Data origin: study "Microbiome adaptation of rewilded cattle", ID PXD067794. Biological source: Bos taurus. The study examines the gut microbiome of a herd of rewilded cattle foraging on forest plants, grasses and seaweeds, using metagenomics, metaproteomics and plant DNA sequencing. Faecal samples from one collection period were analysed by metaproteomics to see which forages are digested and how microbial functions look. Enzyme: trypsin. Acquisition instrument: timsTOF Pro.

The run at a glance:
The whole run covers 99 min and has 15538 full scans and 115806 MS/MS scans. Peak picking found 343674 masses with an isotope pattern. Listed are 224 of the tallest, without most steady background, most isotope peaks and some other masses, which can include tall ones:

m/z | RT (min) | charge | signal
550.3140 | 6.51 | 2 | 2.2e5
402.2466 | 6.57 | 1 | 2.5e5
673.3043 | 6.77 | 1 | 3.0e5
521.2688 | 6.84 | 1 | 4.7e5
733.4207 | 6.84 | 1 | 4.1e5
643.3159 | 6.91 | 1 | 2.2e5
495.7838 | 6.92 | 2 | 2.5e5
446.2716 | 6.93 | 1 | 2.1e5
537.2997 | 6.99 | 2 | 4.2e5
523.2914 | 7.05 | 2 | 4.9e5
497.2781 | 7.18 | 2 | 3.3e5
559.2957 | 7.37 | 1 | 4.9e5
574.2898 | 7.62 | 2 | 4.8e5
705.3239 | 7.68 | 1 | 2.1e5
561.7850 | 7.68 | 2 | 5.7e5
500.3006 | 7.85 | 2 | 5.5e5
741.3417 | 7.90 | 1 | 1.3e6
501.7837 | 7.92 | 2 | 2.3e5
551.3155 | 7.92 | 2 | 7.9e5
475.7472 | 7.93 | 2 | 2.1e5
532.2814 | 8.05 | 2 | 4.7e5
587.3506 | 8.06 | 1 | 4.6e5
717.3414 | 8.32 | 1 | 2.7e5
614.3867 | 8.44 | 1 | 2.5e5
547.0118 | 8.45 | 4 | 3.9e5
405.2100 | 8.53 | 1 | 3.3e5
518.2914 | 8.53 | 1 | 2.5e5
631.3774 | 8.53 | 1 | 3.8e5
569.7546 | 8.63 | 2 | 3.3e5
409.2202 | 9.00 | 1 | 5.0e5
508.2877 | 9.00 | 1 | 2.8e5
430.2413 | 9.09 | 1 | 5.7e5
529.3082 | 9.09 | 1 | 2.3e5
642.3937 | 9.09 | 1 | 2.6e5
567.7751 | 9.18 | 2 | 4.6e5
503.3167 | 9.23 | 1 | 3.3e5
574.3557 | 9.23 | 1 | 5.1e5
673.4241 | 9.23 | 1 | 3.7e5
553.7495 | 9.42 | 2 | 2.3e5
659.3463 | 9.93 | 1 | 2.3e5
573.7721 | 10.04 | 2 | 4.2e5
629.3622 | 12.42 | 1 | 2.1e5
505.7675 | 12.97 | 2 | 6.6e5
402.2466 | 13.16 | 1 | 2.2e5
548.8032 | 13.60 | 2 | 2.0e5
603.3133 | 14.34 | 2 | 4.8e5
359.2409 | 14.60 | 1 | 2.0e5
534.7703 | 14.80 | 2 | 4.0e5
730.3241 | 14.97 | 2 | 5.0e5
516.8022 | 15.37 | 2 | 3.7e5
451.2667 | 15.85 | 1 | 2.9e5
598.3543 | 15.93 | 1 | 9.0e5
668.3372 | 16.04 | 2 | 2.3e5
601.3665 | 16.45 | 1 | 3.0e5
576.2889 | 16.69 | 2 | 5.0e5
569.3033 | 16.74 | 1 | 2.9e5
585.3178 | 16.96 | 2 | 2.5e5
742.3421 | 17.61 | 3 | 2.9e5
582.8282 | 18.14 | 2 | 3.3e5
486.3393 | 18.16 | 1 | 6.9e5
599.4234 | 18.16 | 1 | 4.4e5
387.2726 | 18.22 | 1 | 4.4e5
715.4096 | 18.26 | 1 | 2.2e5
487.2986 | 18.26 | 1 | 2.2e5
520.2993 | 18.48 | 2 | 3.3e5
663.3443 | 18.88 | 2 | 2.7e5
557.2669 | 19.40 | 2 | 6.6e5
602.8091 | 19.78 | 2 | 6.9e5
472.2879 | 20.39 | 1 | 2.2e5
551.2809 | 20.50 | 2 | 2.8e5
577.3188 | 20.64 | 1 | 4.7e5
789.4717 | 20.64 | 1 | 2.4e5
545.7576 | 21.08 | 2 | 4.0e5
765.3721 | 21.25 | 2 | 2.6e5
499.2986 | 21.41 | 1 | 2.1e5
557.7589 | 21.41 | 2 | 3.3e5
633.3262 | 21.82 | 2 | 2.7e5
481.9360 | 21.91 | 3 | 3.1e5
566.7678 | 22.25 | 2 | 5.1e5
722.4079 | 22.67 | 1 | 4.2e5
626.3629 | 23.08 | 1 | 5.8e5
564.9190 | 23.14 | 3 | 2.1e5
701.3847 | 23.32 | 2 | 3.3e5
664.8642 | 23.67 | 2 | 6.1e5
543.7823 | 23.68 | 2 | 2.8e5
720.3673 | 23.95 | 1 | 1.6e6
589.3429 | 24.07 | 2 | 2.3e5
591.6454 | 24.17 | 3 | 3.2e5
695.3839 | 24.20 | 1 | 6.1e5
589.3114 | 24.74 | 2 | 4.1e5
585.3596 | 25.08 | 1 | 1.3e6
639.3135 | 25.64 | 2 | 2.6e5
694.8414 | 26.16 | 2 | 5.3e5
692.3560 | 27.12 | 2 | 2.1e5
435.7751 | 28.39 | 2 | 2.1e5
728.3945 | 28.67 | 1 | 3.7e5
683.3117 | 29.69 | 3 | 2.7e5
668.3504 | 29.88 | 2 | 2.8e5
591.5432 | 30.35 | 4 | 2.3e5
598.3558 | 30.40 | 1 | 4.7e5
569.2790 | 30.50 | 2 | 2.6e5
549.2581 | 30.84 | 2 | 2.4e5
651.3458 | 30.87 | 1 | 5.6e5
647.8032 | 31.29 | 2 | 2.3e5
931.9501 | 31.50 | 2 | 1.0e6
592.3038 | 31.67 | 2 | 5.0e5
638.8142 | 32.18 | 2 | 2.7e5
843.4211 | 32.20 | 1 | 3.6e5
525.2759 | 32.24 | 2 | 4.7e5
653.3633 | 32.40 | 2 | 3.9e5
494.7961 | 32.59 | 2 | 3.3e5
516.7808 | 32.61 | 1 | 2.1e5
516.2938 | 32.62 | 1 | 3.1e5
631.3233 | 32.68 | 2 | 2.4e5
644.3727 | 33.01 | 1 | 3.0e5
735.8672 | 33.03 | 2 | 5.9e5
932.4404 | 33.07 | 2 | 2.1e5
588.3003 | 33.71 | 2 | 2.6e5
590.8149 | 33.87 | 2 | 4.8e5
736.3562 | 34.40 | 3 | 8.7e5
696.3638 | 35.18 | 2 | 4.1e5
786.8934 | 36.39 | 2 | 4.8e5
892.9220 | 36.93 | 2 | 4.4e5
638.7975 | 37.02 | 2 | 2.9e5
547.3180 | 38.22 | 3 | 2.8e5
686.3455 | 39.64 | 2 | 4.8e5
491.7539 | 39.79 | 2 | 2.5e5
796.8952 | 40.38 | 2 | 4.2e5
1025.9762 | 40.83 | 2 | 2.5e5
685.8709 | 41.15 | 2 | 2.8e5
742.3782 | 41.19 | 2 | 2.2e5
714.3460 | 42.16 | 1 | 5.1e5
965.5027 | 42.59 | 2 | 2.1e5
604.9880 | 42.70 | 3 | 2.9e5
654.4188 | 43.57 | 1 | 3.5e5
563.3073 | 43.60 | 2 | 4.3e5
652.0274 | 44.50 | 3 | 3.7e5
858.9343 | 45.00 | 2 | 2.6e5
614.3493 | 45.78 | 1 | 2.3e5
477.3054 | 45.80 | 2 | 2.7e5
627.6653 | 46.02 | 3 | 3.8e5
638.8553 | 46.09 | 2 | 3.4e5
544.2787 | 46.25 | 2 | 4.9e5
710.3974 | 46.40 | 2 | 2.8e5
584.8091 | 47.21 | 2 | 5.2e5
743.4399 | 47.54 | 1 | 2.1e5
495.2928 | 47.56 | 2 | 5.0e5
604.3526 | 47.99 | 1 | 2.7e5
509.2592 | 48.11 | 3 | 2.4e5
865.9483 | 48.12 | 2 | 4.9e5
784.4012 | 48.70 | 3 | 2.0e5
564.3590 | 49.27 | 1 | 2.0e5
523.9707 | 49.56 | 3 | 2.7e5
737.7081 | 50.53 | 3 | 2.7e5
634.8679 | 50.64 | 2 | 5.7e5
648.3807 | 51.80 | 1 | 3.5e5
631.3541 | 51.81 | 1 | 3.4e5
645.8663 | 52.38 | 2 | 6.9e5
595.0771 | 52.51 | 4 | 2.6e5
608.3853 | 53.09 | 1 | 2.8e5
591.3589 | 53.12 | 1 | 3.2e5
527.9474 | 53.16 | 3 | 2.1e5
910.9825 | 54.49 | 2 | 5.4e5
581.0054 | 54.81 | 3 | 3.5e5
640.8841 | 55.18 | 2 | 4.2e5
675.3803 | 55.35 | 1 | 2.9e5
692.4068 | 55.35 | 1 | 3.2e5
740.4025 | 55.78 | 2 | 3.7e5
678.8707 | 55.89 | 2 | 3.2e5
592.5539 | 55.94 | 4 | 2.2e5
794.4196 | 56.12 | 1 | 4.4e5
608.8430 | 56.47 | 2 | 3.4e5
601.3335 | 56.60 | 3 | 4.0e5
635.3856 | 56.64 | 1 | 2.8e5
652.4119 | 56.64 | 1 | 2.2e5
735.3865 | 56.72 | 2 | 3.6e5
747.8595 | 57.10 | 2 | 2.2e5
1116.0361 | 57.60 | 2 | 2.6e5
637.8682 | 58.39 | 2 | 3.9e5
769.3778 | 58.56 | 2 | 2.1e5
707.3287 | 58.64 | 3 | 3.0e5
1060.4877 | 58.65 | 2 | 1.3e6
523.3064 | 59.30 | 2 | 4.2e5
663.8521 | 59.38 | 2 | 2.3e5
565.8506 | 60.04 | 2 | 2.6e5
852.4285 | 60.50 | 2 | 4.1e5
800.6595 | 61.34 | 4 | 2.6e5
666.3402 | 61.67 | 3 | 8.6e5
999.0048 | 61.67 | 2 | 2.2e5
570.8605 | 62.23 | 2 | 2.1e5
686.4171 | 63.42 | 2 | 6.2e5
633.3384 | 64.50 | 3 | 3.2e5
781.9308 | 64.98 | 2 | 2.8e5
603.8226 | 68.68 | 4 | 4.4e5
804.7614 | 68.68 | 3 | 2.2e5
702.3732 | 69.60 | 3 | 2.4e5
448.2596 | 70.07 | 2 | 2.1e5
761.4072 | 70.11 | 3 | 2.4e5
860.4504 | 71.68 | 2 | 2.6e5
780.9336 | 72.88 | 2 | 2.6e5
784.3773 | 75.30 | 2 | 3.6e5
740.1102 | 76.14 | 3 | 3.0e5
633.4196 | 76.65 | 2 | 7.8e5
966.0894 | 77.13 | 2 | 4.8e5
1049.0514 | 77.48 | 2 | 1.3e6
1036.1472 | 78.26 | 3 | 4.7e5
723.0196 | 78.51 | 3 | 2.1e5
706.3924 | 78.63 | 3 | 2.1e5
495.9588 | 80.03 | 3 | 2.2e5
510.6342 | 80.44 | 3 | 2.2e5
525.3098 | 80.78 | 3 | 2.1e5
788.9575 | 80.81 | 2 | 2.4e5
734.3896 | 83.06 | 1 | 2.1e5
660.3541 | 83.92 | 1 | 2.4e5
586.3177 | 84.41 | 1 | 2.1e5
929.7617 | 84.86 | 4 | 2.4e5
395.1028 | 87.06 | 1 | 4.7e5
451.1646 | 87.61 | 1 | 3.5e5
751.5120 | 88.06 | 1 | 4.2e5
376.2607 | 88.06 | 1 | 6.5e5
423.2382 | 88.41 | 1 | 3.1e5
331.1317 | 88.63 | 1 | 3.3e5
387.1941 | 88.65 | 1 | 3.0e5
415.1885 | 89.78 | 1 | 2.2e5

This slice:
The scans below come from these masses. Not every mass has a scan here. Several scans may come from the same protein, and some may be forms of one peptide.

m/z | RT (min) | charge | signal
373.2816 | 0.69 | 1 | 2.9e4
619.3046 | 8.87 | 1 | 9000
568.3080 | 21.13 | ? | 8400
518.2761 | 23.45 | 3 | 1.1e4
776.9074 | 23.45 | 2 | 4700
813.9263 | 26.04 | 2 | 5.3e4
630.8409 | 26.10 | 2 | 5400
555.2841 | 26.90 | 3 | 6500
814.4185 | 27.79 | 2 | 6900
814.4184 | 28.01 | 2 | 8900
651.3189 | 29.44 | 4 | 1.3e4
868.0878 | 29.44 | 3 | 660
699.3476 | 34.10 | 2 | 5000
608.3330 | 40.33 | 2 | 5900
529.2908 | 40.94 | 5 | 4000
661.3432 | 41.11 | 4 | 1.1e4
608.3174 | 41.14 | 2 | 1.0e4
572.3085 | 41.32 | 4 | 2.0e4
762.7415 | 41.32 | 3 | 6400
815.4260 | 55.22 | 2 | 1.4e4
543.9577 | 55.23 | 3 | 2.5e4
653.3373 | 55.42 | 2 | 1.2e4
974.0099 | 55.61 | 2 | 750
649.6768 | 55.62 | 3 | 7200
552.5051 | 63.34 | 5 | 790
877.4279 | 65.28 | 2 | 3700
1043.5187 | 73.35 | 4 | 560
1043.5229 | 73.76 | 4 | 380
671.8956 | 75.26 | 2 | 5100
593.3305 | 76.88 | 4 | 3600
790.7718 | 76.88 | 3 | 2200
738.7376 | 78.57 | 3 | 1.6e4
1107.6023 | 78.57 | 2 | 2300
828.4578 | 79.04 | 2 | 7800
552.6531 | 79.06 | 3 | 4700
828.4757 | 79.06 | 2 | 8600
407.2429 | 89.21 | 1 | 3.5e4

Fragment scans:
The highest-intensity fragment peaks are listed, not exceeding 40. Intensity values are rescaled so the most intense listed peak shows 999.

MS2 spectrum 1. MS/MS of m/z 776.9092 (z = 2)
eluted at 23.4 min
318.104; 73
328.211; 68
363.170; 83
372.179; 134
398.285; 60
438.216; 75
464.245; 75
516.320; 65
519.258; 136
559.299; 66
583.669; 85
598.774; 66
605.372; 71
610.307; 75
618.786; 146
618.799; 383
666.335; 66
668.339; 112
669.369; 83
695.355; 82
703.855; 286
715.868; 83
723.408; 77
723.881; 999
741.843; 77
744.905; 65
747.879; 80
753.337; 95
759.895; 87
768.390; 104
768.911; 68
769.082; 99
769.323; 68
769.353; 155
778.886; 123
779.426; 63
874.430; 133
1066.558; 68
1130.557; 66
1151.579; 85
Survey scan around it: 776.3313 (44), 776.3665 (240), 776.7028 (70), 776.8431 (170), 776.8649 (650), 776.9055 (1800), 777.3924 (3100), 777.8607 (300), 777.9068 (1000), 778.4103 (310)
Interpreted peaks: 618.799 = b12++, 703.855 = b14++, 519.258 = b10++, 372.179 = b8-H2O++, 874.430 = b9, 668.339 = b13++, 768.390 = prec-NH3++, 363.170 = YQA internal, 695.355 = b14-NH3++, 516.320 = y5
Top hit: RGSNATSSLYQAVAK
Confidence: highly likely
Other contenders: none

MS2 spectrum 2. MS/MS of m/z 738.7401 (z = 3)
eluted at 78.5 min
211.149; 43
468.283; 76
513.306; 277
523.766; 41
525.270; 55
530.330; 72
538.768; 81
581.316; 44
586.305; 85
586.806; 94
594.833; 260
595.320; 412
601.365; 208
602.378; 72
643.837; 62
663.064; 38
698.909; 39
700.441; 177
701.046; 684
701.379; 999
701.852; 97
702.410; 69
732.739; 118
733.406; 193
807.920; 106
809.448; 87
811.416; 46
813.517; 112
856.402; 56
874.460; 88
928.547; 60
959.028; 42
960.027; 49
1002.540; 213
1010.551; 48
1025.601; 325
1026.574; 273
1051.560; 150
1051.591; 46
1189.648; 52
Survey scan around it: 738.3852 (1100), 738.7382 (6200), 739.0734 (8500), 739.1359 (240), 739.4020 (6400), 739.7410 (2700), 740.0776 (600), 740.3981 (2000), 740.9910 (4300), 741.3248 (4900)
Interpreted peaks: 701.379 = y19+++ M+1, 701.046 = y19+++, 595.320 = b11++, 1025.601 = y9, 513.306 = y9++, 594.833 = y10++, 1002.540 = y18++, 601.365 = y5, 700.441 = y6, 732.739 = prec-H2O+++, 813.517 = y7, 586.806 = b11-NH3++, 809.448 = y14++, 586.305 = b11-H2O++, 468.283 = b5, 530.330 = y4, 702.410 = y12++, 643.837 = b12++, 928.547 = y8, 811.416 = b8, 959.028 = y17++
Top hit: LPSGLEDVSKYPDLVAELLR
Confidence: almost certain
Other contenders: none

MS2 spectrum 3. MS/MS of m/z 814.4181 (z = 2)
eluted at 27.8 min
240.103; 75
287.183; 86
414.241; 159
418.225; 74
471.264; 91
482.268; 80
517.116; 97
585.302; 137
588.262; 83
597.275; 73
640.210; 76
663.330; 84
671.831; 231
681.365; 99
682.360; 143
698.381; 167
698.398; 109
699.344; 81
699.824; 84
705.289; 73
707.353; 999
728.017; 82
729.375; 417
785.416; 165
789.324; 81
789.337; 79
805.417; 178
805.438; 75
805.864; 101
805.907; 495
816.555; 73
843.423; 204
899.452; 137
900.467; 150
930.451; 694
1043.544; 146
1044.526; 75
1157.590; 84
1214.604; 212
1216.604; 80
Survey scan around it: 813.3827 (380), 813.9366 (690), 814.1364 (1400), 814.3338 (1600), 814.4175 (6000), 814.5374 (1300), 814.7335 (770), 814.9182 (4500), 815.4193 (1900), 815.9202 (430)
Interpreted peaks: 707.353 = y14++, 930.451 = y9, 805.907 = prec-NH3++, 729.375 = y7, 671.831 = y13++, 1214.604 = y12, 843.423 = y8, 805.417 = prec-H2O++, 698.381 = b7, 785.416 = b8, 414.241 = b4, 1043.544 = y10, 585.302 = b6, 899.452 = b9, 681.365 = b7-NH3, 471.264 = b5, 663.330 = y13-NH3++, 1157.590 = y11, 418.225 = y4
Top hit: TIAQGNLSNPDVQ(+0.98)AAK
Confidence: highly likely
Other contenders: none

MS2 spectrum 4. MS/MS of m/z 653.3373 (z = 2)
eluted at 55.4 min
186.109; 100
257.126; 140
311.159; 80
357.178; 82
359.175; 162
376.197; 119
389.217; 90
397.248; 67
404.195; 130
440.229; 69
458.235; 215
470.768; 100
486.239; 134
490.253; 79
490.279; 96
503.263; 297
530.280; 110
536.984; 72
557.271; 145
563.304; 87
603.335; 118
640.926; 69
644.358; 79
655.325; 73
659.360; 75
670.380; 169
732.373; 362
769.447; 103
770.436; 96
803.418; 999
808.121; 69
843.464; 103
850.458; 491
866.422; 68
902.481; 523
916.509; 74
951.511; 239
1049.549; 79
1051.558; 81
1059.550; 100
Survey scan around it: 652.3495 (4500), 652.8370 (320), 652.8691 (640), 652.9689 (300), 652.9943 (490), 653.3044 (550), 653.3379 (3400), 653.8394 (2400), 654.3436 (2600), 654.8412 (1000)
Interpreted peaks: 803.418 = y7, 902.481 = y8, 732.373 = y6, 503.263 = b5, 557.271 = b6-NH3, 257.126 = b3, 486.239 = b5-NH3, 404.195 = b4, 376.197 = a4, 603.335 = y5, 530.280 = b10++, 1059.550 = b10, 389.217 = AFVA internal, 490.253 = y4, 1049.549 = y9
Top hit: ANAFVAELKDLD
Confidence: almost certain
Other contenders: none

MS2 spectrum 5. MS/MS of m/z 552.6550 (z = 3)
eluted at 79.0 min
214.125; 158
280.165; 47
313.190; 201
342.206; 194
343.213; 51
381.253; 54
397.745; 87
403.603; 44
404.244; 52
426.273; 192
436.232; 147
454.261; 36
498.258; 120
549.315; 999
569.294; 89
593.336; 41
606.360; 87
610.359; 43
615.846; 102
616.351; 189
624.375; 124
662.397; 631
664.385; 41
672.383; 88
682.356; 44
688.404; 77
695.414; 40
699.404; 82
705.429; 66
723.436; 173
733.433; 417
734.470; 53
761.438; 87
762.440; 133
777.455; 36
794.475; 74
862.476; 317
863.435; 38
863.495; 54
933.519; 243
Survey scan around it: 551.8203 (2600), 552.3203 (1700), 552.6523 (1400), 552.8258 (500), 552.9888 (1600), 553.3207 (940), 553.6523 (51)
Interpreted peaks: 549.315 = y4, 662.397 = y5, 733.433 = y6, 862.476 = y7, 933.519 = y8, 313.190 = b3, 426.273 = b4, 723.436 = b7, 436.232 = y3, 624.375 = b6, 498.258 = PTVAE internal, 615.846 = y11++, 569.294 = PTVAEA internal, 672.383 = y12++, 606.360 = b6-H2O, 794.475 = b8, 705.429 = b7-H2O, 777.455 = b8-NH3
Top hit: VNVIPTVAEAIINFR
Confidence: almost certain
Other contenders: none

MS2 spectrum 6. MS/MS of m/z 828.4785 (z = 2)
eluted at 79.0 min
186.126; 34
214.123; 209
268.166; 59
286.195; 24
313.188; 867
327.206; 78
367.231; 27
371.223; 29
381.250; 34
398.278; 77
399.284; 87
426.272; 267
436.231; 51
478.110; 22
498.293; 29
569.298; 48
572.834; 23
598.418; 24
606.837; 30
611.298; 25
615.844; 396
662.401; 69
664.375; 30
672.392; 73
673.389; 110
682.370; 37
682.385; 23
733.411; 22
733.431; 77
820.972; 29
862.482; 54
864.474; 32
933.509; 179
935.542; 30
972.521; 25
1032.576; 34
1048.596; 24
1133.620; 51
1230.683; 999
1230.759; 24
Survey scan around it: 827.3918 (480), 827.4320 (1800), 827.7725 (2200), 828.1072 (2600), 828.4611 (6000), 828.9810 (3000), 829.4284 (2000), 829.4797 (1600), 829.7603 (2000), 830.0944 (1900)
The same neutral mass as scan 5, at another charge and at about the same time. Recurring here: scan 5's b4, y3, y5, y6, y7, y8, y11++ and y12++.
Interpreted peaks: 1230.683 = y11, 313.188 = b3, 615.844 = y11++, 426.272 = b4, 214.123 = b2, 933.509 = y8, 327.206 = NVI internal, 398.278 = a4, 733.431 = y6, 672.392 = y12++, 662.401 = y5, 862.482 = y7, 436.231 = y3, 1133.620 = y10, 1032.576 = y9, 186.126 = a2, 606.837 = y11-H2O++
Top hit: VNVIPTVAEAIINFR
Confidence: almost certain
Other contenders: none

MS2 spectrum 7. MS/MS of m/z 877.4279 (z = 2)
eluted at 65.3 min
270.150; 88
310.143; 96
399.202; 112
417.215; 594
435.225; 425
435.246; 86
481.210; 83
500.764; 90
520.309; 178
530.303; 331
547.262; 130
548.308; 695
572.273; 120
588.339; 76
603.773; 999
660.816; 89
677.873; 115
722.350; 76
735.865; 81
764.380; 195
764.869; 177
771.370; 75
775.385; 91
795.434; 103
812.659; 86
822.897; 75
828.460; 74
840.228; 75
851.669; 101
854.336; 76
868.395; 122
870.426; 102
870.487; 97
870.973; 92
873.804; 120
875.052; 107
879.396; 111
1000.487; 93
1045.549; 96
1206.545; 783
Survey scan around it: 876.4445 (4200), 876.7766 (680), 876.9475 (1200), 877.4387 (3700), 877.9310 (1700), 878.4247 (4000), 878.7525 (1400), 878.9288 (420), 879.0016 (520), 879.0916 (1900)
Interpreted peaks: 603.773 = y10++, 1206.545 = y10, 548.308 = b5, 417.215 = b4-H2O, 435.225 = b4, 530.303 = b5-H2O, 520.309 = a5, 547.262 = y4-NH3, 879.396 = y7-H2O, 270.150 = b3-H2O, 435.246 = y3
Top hit: SISFIPPDGEFELM(+15.99)R
Confidence: about even
Other contenders: none

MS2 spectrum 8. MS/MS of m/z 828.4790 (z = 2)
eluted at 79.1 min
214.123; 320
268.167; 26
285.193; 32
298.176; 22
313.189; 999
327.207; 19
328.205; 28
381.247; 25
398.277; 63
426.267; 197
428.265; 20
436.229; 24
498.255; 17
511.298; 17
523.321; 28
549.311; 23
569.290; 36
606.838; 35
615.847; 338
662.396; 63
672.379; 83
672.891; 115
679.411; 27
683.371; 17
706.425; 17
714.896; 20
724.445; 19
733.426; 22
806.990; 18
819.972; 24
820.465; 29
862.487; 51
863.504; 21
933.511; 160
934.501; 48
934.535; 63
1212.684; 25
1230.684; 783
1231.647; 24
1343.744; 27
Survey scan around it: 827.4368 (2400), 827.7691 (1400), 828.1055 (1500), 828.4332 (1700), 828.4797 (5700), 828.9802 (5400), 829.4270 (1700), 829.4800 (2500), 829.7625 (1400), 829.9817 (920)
The same neutral mass as scan 5, in a different charge state and at about the same time. The peaks in common include scan 5's y3, y4, y5, y6, y7, y8, y11++ and y12++.
Interpreted peaks: 313.189 = b3, 1230.684 = y11, 615.847 = y11++, 214.123 = b2, 426.267 = b4, 933.511 = y8, 672.379 = y12++, 398.277 = a4, 662.396 = y5, 862.487 = y7, 569.290 = PTVAEA internal, 606.838 = y11-H2O++, 285.193 = a3, 523.321 = b5, 1343.744 = y12, 1212.684 = y11-H2O, 436.229 = y3, 819.972 = prec-NH3++, 549.311 = y4, 298.176 = PTV internal, 733.426 = y6, 498.255 = PTVAE internal, 706.425 = b7-NH3
Top hit: VNVIPTVAEAIINFR
Confidence: almost certain
Other contenders: none

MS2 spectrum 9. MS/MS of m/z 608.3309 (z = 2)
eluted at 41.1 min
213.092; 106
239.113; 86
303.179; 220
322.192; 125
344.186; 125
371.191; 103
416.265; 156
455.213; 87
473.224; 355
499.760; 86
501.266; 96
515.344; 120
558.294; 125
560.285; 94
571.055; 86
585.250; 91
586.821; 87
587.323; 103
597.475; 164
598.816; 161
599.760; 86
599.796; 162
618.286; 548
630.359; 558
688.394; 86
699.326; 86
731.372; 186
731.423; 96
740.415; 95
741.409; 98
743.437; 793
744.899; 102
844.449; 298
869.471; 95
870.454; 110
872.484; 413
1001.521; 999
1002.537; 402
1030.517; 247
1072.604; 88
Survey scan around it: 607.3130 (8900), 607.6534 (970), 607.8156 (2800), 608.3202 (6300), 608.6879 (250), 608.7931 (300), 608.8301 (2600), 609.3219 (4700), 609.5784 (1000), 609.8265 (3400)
Interpreted peaks: 1001.521 = y8, 743.437 = y6, 630.359 = y5, 872.484 = y7, 473.224 = b4, 303.179 = y2, 416.265 = y3, 344.186 = b3, 501.266 = y8++, 455.213 = b4-H2O
Top hit: TLEQ(+0.98)IDVIQR
Confidence: almost certain
Other contenders: none

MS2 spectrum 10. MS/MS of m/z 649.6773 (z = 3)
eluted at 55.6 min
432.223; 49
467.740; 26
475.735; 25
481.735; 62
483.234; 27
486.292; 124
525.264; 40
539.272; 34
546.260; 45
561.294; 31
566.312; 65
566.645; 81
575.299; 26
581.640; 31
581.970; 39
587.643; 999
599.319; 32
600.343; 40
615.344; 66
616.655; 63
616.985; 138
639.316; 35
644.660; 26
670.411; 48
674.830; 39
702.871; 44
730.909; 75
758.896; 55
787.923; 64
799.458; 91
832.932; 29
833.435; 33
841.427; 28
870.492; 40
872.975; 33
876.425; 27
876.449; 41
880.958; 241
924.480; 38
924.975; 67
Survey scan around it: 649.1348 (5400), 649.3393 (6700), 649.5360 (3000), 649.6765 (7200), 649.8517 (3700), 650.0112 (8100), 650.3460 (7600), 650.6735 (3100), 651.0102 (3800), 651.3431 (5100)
Interpreted peaks: 587.643 = y15+++, 880.958 = y15++, 616.985 = y16+++ M+1, 486.292 = y4, 799.458 = y7, 924.975 = y16++ M+1, 616.655 = y16+++, 758.896 = y13++, 670.411 = y6, 870.492 = y8, 674.830 = b12++, 924.480 = y16++, 639.316 = b11++, 539.272 = b9++
Top hit: VSPFEEKM(+15.99)IAEAIPELK
Confidence: almost certain
Other contenders: none

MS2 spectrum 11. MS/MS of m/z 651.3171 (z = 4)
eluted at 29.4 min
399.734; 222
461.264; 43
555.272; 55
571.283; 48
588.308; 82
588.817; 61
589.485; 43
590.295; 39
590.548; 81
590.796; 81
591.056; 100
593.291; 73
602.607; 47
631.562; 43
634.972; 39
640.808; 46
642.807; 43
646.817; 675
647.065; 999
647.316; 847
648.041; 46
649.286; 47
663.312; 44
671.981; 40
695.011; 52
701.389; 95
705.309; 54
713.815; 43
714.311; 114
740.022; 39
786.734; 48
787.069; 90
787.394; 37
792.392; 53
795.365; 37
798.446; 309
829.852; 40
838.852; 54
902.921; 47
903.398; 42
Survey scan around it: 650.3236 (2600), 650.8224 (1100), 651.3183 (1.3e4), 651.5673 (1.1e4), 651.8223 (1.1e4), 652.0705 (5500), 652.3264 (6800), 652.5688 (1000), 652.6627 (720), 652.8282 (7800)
Interpreted peaks: 647.065 = prec-NH3++++, 647.316 = prec-NH3++++ M+1, 646.817 = prec-H2O++++, 798.446 = y7, 399.734 = y7++, 701.389 = y6, 787.069 = y19+++ M+1, 588.308 = y5, 588.817 = y10++, 838.852 = b13++, 705.309 = b11-NH3++, 792.392 = y13++, 695.011 = y17+++, 571.283 = y5-NH3, 786.734 = y19+++, 649.286 = b5, 902.921 = b14++, 713.815 = b11++, 829.852 = b13-H2O++
Top hit: EDFKERVDEYDYSKPIQGQQK
Confidence: highly likely
Other contenders: none

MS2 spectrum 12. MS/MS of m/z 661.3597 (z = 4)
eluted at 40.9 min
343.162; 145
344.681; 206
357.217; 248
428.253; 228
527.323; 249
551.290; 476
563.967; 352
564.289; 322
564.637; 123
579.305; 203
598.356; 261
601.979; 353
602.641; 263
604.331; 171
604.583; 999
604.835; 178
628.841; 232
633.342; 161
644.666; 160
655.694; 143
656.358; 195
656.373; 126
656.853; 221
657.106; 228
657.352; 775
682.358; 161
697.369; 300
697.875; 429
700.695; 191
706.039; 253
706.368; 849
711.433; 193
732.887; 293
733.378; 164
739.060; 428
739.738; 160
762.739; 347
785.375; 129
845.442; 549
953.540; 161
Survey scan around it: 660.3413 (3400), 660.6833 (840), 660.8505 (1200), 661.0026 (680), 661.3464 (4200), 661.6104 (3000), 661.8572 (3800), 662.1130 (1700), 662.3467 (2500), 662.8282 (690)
Interpreted peaks: 845.442 = y15++, 551.290 = y5, 697.875 = y12++ M+1, 739.060 = y20+++, 601.979 = y16+++, 563.967 = y15+++, 762.739 = y21+++, 697.369 = y12++, 732.887 = y13++, 598.356 = b6, 706.039 = y19+++, 527.323 = b5, 357.217 = b3, 628.841 = y11++, 428.253 = b4, 657.106 = prec-NH3++++, 656.853 = prec-H2O++++, 344.681 = y6++, 579.305 = y10++, 711.433 = b7, 604.331 = y22++++, 682.358 = y18+++, 953.540 = b9, 644.666 = y17+++
Top hit: IDKAVALQNPQAHVIENLHAAAYR
Confidence: almost certain
Other contenders: none

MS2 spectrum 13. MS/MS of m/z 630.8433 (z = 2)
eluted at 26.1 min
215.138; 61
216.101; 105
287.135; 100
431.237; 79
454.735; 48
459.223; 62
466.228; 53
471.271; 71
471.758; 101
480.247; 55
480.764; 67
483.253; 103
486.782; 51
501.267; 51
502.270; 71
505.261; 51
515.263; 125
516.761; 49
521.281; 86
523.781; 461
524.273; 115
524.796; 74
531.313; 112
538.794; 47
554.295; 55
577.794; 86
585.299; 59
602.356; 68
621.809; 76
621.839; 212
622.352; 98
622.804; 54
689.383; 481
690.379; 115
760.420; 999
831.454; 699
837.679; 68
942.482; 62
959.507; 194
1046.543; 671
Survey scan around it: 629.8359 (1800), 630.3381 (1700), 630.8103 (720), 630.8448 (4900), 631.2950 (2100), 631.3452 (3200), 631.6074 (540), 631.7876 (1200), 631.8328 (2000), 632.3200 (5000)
Interpreted peaks: 760.420 = y8, 831.454 = y9, 1046.543 = y11, 689.383 = y7, 523.781 = y11++, 621.839 = prec-H2O++, 959.507 = y10, 515.263 = y11-NH3++, 531.313 = y5, 483.253 = b5-H2O, 471.758 = y10-NH3++, 287.135 = SQA internal, 602.356 = y6, 942.482 = y10-NH3, 215.138 = b2, 554.295 = b6-H2O, 501.267 = b5
Top hit: TISQAASAGDVIK
Confidence: almost certain
Other contenders: none

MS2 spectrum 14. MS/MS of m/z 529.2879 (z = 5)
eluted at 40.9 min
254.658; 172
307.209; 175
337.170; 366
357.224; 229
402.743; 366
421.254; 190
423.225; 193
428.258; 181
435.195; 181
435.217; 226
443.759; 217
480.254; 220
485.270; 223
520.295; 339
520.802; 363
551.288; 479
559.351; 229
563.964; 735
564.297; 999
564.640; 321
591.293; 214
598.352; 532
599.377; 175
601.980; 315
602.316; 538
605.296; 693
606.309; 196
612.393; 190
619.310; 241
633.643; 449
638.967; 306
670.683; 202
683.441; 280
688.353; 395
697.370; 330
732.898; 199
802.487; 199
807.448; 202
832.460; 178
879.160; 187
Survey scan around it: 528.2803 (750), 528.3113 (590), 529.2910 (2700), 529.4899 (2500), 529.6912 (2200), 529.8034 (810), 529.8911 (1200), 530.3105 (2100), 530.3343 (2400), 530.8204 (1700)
Same neutral mass as scan 12, in a different charge state and at about the same time. The peaks in common include scan 12's b4, b6, y5, y12++, y13++, y15+++ and y16+++.
Interpreted peaks: 564.297 = y15+++ M+1, 563.964 = y15+++, 602.316 = y16+++ M+1, 598.352 = b6, 551.288 = y5, 688.353 = y6, 697.370 = y12++, 601.980 = y16+++, 480.254 = y4, 732.898 = y13++, 421.254 = AHVI internal, 428.258 = b4
Top hit: IDKAVALQNPQAHVIENLHAAAYR
Confidence: highly likely
Other contenders: none

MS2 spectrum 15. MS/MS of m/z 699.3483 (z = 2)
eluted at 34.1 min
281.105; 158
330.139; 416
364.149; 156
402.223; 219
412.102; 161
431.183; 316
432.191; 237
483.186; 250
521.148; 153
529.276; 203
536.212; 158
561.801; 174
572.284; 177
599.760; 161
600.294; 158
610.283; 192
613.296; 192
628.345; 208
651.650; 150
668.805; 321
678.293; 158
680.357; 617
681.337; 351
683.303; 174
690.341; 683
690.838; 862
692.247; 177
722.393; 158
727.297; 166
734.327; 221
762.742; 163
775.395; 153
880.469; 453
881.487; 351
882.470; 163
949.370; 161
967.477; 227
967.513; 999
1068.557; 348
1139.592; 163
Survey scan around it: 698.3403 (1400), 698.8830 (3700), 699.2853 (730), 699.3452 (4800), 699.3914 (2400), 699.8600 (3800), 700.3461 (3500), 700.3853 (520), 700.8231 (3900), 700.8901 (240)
Interpreted peaks: 967.513 = y9, 690.838 = prec-NH3++, 690.341 = prec-H2O++, 680.357 = y6, 880.469 = y8, 330.139 = b4, 1068.557 = y10, 431.183 = b5, 1139.592 = y11, 364.149 = YQ(+0.98)A internal
Top hit: GSNATSSLYQ(+0.98)AVAK
Confidence: more likely than not
Other contenders: none

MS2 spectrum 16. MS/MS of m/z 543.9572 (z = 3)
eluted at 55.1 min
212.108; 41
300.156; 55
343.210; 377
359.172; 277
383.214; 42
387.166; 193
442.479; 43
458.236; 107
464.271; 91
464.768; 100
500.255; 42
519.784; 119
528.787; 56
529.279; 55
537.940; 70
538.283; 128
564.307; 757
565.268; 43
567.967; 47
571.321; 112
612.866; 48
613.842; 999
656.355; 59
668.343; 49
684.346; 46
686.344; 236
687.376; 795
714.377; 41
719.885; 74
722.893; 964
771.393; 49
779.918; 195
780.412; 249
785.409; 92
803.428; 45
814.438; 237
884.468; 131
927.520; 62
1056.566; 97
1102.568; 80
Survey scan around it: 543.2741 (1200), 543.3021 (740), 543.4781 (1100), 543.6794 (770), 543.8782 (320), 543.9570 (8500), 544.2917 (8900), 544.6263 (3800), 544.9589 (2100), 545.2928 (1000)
Against scan 4, the neutral mass is about 324.19 Da heavier. Shifted by that mass: that scan's y4 to 814.438 (y7 here), y5 to 927.520 (y8 here), y6 to 1056.566 (y9 here).
Interpreted peaks: 613.842 = y11++, 722.893 = y13++, 687.376 = y12++, 564.307 = y10++, 343.210 = y3, 814.438 = y7, 686.344 = y6, 779.918 = y14++, 387.166 = b4-NH3, 538.283 = prec-NH3+++, 519.784 = y9-H2O++, 571.321 = y5, 458.236 = y4, 1056.566 = y9, 464.271 = y8++, 927.520 = y8, 528.787 = y9++, 300.156 = VAE internal, 771.393 = y14-NH3++, 668.343 = y6-H2O, 684.346 = b13-NH3++, 714.377 = y13-NH3++
Top hit: ANAFVAELKDLDPAR
Confidence: almost certain
Other contenders: none

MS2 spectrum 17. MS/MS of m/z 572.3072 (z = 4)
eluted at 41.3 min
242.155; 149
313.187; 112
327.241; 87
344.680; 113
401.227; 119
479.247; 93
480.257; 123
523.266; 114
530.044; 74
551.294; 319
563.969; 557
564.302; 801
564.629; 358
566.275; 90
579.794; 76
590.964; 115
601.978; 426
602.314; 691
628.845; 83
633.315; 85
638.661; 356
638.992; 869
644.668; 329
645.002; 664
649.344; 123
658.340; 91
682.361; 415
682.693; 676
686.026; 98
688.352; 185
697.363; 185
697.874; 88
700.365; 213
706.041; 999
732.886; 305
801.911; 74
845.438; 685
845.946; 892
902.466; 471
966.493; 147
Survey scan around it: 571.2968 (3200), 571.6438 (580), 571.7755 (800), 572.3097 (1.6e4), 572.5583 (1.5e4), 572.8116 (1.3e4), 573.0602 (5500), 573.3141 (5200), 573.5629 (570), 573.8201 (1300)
Against scan 14, this peptide measures about 356.20 Da lighter. Recurring here: scan 14's y4, y5, y6, y12++, y13++, y15+++ and y16+++.
Interpreted peaks: 706.041 = y19+++, 845.946 = y15++ M+1, 564.302 = y15+++ M+1, 602.314 = y16+++ M+1, 845.438 = y15++, 682.693 = y18+++ M+1, 645.002 = y17+++ M+1, 563.969 = y15+++, 902.466 = y16++, 601.978 = y16+++, 682.361 = y18+++, 644.668 = y17+++, 551.294 = y5, 732.886 = y13++, 697.363 = y12++, 688.352 = y6, 966.493 = y17++, 480.257 = y4, 401.227 = y7++, 344.680 = y6++, 313.187 = ALQ internal, 628.845 = y11++
Top hit: AVALQNPQAHVIENLHAAAYR
Confidence: almost certain
Other contenders: none

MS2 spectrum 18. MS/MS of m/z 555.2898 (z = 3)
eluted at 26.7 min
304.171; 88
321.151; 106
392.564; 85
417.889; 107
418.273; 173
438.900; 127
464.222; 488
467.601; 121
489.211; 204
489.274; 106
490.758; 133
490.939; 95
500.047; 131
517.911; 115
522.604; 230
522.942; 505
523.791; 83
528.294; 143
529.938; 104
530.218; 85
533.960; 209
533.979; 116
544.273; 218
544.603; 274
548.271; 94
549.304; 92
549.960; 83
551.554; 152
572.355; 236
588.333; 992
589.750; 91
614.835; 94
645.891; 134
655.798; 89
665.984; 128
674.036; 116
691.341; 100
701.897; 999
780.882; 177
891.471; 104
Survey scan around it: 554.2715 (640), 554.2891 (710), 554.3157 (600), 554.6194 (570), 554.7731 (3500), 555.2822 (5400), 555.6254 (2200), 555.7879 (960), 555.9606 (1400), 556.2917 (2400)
Interpreted peaks: 701.897 = y13++, 588.333 = y10++, 572.355 = y5, 533.960 = prec-CH4SO+++, 489.211 = b5, 489.274 = y8++
Top hit: NM(+15.99)GGIPTNYKGQVLR
Confidence: about even
Other contenders: none

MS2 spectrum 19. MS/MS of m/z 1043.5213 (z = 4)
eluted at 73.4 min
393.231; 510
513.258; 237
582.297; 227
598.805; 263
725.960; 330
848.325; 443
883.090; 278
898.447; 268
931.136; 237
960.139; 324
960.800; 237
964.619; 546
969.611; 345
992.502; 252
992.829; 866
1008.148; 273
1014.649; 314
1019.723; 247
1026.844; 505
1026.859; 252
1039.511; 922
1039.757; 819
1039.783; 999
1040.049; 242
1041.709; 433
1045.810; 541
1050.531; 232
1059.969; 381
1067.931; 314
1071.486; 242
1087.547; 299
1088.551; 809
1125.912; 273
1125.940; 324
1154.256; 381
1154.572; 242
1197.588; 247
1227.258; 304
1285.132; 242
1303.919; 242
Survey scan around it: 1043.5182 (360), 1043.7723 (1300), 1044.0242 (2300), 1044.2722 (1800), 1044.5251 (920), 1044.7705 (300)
Interpreted peaks: no ion series assigned
Top hit: unassigned

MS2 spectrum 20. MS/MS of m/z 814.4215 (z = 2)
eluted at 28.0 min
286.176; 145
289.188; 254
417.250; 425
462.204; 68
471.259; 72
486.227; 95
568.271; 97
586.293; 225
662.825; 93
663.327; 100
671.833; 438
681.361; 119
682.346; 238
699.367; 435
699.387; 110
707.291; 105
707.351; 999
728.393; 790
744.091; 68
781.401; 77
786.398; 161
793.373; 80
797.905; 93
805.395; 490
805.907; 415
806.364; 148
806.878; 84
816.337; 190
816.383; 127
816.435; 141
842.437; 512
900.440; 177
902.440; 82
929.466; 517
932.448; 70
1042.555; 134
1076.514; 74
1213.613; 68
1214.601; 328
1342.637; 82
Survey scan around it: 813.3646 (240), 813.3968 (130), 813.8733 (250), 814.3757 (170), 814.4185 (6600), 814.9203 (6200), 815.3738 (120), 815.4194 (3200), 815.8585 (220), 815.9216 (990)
Same precursor as scan 3 and at about the same time. A modification may sit on another residue here, which would move the fragments between the two sites. Recurring here: that scan's b5, y12, y13++ and y14++.
Interpreted peaks: 707.351 = y14++, 728.393 = y7, 929.466 = y9, 842.437 = y8, 671.833 = y13++, 699.367 = b7, 417.250 = y4, 805.907 = prec-NH3++, 1214.601 = y12, 289.188 = y3, 682.346 = b7-NH3, 900.440 = b9, 786.398 = b8, 286.176 = b3, 1042.555 = y10, 681.361 = b7-H2O, 663.327 = y13-H2O++ M+1, 568.271 = b6-H2O, 662.825 = y13-H2O++, 471.259 = b5
Top hit: TIAQGN(+0.98)LSNPDVQAAK
Confidence: highly likely
Other contenders: TIAQ(+0.98)GNLSNPDVQAAK [less likely]
Localization is not certain.

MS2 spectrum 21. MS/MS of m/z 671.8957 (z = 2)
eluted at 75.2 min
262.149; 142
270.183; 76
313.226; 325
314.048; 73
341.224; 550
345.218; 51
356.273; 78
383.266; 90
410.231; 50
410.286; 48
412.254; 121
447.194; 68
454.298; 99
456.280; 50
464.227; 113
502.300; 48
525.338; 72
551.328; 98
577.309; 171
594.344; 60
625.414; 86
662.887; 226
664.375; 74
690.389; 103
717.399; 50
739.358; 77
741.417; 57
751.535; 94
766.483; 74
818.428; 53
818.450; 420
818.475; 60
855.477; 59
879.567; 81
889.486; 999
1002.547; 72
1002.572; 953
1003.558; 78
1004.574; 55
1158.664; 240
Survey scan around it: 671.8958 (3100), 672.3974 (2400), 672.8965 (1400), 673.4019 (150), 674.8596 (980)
Interpreted peaks: 889.486 = y7, 1002.572 = y8, 341.224 = b4, 818.450 = y6, 1158.664 = y10, 662.887 = prec-H2O++, 577.309 = y4, 262.149 = y2, 412.254 = VLAQ internal, 464.227 = y3, 690.389 = y5, 454.298 = b5, 551.328 = y9++, 383.266 = LGVL internal, 879.567 = b9, 270.183 = LGV internal, 766.483 = b8, 525.338 = b6, 447.194 = y3-NH3
Top hit: ALGVLAQLIW(+15.99)SR
Confidence: highly likely
Other contenders: none

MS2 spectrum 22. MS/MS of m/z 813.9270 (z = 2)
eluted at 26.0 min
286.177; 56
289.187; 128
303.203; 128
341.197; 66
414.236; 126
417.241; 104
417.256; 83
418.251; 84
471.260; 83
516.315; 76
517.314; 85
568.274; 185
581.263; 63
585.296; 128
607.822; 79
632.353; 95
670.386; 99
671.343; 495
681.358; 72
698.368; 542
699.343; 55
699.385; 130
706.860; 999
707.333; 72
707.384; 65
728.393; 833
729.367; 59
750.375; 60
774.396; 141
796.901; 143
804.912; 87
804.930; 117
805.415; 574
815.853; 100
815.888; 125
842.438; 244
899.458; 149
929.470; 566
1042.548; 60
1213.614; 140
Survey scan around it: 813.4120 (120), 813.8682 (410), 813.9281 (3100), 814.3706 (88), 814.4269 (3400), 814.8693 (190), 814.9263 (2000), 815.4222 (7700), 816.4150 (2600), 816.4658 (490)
Against scan 3, the neutral mass is about 0.98 Da lighter. The peaks in common include that scan's b4, b5, b6 and b9. Moved by the same mass: that scan's y4 to 417.241, y7 to 728.393, y8 to 842.438, y9 to 929.470, y10 to 1042.548.
Interpreted peaks: 706.860 = y14++, 728.393 = y7, 805.415 = prec-NH3++, 929.470 = y9, 671.343 = y13++, 842.438 = y8, 568.274 = b6-NH3, 899.458 = b9, 1213.614 = y12, 289.187 = y3, 585.296 = b6, 414.236 = b4, 417.241 = y4, 804.912 = prec-H2O++, 471.260 = b5, 516.315 = y5, 681.358 = b7-NH3, 1042.548 = y10, 286.177 = b3
Top hit: TIAQGNLSNPDVQAAK
Confidence: almost certain
Other contenders: none

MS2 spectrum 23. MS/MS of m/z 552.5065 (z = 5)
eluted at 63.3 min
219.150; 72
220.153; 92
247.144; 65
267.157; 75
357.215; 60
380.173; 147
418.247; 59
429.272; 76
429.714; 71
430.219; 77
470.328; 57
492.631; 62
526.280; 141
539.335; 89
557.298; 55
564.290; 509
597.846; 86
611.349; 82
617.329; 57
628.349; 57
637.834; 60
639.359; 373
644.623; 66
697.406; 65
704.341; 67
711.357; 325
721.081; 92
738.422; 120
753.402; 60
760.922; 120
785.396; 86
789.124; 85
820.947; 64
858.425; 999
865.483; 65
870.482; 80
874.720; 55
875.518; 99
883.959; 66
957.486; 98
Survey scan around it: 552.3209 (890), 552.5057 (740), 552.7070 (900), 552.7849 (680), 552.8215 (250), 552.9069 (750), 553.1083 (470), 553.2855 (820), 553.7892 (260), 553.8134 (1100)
Interpreted peaks: 639.359 = y7, 526.280 = y6, 738.422 = y8, 418.247 = y9++
Top hit: ANAFVAELKDLDPARVNVPVIGGHAGK
Confidence: about even
Other contenders: none

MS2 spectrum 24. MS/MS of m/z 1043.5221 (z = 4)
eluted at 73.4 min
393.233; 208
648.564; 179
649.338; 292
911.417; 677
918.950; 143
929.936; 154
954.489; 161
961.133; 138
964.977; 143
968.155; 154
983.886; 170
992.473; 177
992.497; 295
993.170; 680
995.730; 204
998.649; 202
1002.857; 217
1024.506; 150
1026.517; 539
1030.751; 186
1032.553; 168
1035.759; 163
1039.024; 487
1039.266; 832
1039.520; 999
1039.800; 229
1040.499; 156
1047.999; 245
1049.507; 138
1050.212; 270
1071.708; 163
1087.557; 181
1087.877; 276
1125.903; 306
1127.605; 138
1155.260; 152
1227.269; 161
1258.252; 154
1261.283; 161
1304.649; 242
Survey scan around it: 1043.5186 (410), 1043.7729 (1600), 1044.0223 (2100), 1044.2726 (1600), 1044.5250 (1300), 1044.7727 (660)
Interpreted peaks: no ion series assigned
Top hit: no confident match

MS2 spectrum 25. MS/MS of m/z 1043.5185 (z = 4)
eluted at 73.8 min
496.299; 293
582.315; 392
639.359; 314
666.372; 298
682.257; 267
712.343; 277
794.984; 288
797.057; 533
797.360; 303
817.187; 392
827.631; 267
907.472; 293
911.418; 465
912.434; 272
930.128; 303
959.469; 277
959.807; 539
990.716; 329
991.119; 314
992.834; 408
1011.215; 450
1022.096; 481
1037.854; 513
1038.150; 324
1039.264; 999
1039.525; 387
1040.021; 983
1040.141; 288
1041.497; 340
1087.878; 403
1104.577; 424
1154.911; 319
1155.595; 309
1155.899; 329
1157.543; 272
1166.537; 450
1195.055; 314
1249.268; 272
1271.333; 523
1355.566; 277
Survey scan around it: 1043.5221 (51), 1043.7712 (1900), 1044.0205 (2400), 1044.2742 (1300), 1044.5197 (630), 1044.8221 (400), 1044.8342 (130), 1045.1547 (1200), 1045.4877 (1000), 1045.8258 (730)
Interpreted peaks: no ion series assigned
Top hit: no confident match

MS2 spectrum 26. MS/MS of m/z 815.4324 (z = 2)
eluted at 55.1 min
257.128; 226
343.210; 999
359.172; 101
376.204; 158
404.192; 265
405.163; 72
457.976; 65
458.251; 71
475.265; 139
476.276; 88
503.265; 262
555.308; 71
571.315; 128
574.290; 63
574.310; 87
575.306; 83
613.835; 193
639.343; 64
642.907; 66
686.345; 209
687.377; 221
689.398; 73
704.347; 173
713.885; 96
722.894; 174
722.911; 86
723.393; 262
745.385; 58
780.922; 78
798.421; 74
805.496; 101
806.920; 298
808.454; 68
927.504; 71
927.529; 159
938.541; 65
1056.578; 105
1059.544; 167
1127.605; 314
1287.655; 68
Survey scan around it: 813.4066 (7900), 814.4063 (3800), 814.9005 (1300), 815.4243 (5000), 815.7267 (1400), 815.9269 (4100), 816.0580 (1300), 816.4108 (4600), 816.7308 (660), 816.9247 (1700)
The same neutral mass as scan 16, in a different charge state and at about the same time. Shared peaks include scan 16's y3, y5, y6, y8, y9, y11++, y12++ and y13++.
Interpreted peaks: 343.210 = y3, 1127.605 = y10, 806.920 = prec-NH3++, 404.192 = b4, 503.265 = b5, 723.393 = y13++ M+1, 257.128 = b3, 687.377 = y12++, 686.345 = y6, 613.835 = y11++, 722.894 = y13++, 1059.544 = b10, 927.529 = y8, 475.265 = a5, 571.315 = y5, 1056.578 = y9, 713.885 = y13-H2O++, 798.421 = b8-H2O, 555.308 = y10-H2O++, 927.504 = b9-NH3, 1287.655 = b12, 574.290 = b6
Top hit: ANAFVAELKDLDPAR
Confidence: almost certain
Other contenders: none

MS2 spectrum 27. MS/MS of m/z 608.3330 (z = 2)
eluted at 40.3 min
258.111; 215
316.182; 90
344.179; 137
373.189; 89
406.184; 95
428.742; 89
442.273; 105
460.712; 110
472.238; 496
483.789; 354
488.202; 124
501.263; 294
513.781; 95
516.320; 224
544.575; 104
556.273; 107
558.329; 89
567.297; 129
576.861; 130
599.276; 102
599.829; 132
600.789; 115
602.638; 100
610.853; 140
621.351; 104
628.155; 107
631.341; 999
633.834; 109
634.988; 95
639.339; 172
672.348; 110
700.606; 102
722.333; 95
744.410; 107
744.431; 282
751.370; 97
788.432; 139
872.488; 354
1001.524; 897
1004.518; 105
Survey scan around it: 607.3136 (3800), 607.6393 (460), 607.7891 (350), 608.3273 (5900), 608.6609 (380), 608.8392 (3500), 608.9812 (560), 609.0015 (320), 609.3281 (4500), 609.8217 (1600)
The same precursor as scan 9. A modification may sit on another residue here, which would move the fragments between the two sites. Shared peaks include that scan's b3, y7, y8 and y8++.
Interpreted peaks: 631.341 = y5, 1001.524 = y8, 472.238 = b4, 872.488 = y7, 501.263 = y8++, 744.431 = y6, 516.320 = y4, 258.111 = EQ internal, 344.179 = b3, 599.829 = prec-NH3++, 316.182 = a3
Top hit: TLEQIDVIQ(+0.98)R
Confidence: highly likely
Other contenders: none

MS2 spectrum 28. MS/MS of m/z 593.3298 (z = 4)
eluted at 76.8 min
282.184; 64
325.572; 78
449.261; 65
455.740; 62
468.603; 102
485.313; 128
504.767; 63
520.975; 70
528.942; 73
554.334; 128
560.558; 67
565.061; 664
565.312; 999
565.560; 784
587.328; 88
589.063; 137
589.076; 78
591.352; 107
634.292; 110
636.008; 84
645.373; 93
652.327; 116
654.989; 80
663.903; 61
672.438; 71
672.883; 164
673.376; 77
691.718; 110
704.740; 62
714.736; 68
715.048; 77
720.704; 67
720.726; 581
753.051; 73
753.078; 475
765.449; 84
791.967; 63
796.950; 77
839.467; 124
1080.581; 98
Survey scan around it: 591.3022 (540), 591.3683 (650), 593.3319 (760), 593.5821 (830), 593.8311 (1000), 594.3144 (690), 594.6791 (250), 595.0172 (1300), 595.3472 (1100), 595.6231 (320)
Relative to scan 2, the neutral mass is about 156.09 Da heavier. Moved by the same mass, divided by the ion's charge: scan 2's y9++ to 591.352 (y10++ here), y10++ to 672.883 (y11++ here), y18++ to 1080.581 (y19++ here), y19+++ to 753.078 (y20+++ here).
Interpreted peaks: 565.312 = y20++++ M+1, 565.560 = y20++++ M+2, 565.061 = y20++++, 720.726 = y19+++, 753.078 = y20+++, 672.883 = y11++, 485.313 = y8++, 691.718 = y18+++, 591.352 = y10++, 1080.581 = y19++, 589.076 = prec-NH3++++, 504.767 = b10-H2O++
Top hit: LPSGLEDVSKYPDLVAELLRR
Confidence: highly likely
Other contenders: none

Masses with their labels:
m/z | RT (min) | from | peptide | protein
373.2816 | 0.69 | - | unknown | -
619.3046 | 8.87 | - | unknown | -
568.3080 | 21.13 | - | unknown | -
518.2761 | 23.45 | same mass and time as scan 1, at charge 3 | RGSNATSSLYQAVAK | UQCRC2
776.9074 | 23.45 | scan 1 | RGSNATSSLYQAVAK | UQCRC2
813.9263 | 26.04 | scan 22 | TIAQGNLSNPDVQAAK | UQCRC2
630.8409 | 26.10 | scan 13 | TISQAASAGDVIK | UQCRC2
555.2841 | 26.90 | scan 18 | NM(+15.99)GGIPTNYKGQVLR (only a guess) | SDHA, if the peptide is right
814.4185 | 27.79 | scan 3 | TIAQGNLSNPDVQ(+0.98)AAK | UQCRC2
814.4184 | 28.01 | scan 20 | TIAQGN(+0.98)LSNPDVQAAK (site uncertain) | UQCRC2
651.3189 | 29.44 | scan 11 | EDFKERVDEYDYSKPIQGQQK | SDHA
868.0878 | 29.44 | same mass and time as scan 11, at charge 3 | EDFKERVDEYDYSKPIQGQQK | SDHA
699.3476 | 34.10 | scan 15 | GSNATSSLYQ(+0.98)AVAK (uncertain) | UQCRC2, if the peptide is right
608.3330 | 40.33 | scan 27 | TLEQIDVIQ(+0.98)R | DPEP1
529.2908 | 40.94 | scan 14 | IDKAVALQNPQAHVIENLHAAAYR | UQCRC2
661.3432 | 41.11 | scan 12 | IDKAVALQNPQAHVIENLHAAAYR | UQCRC2
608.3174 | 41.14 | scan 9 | TLEQ(+0.98)IDVIQR | DPEP1
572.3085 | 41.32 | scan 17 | AVALQNPQAHVIENLHAAAYR | UQCRC2
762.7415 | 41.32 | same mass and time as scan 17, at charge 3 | AVALQNPQAHVIENLHAAAYR | UQCRC2
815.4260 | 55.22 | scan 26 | ANAFVAELKDLDPAR | MDH2
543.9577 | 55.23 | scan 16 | ANAFVAELKDLDPAR | MDH2
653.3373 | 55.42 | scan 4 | ANAFVAELKDLD | MDH2
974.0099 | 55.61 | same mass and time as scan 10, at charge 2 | VSPFEEKM(+15.99)IAEAIPELK | MDH2
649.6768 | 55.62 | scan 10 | VSPFEEKM(+15.99)IAEAIPELK | MDH2
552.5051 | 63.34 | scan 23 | ANAFVAELKDLDPARVNVPVIGGHAGK (uncertain) | MDH2, if the peptide is right
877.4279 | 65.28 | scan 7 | SISFIPPDGEFELM(+15.99)R (only a guess) | AP2M1, if the peptide is right
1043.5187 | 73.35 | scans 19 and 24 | unknown | -
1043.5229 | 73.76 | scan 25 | unknown | -
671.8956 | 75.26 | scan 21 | ALGVLAQLIW(+15.99)SR | CS
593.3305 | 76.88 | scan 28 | LPSGLEDVSKYPDLVAELLRR | DPEP1
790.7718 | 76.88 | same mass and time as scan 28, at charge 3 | LPSGLEDVSKYPDLVAELLRR | DPEP1
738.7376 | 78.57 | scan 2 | LPSGLEDVSKYPDLVAELLR | DPEP1
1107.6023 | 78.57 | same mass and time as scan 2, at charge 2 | LPSGLEDVSKYPDLVAELLR | DPEP1
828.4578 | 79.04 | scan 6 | VNVIPTVAEAIINFR | a variant or close relative of PM20D1
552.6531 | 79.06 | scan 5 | VNVIPTVAEAIINFR | a variant or close relative of PM20D1
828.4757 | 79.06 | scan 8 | VNVIPTVAEAIINFR | a variant or close relative of PM20D1
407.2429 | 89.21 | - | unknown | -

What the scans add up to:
- Scans 1, 3, 12, 13, 14, 17, 20 and 22: 5 peptides of Cytochrome b-c1 complex subunit 2, mitochondrial (UQCRC2, P23004). These scans cover residues 160-183, 301-315, 340-352 and 360-375 of its 453 residues. Scan 15 may belong here too.
- Scans 2, 9, 27 and 28: 3 peptides of Dipeptidase 1 (DPEP1, Q3SZM7). These scans cover residues 98-107 and 311-331 of its 410 residues.
- Scans 4, 10, 16 and 26: 3 peptides of Malate dehydrogenase, mitochondrial (MDH2, Q32LG3). These scans cover residues 177-191 and 308-324 of its 338 residues. Scan 23 may belong here too.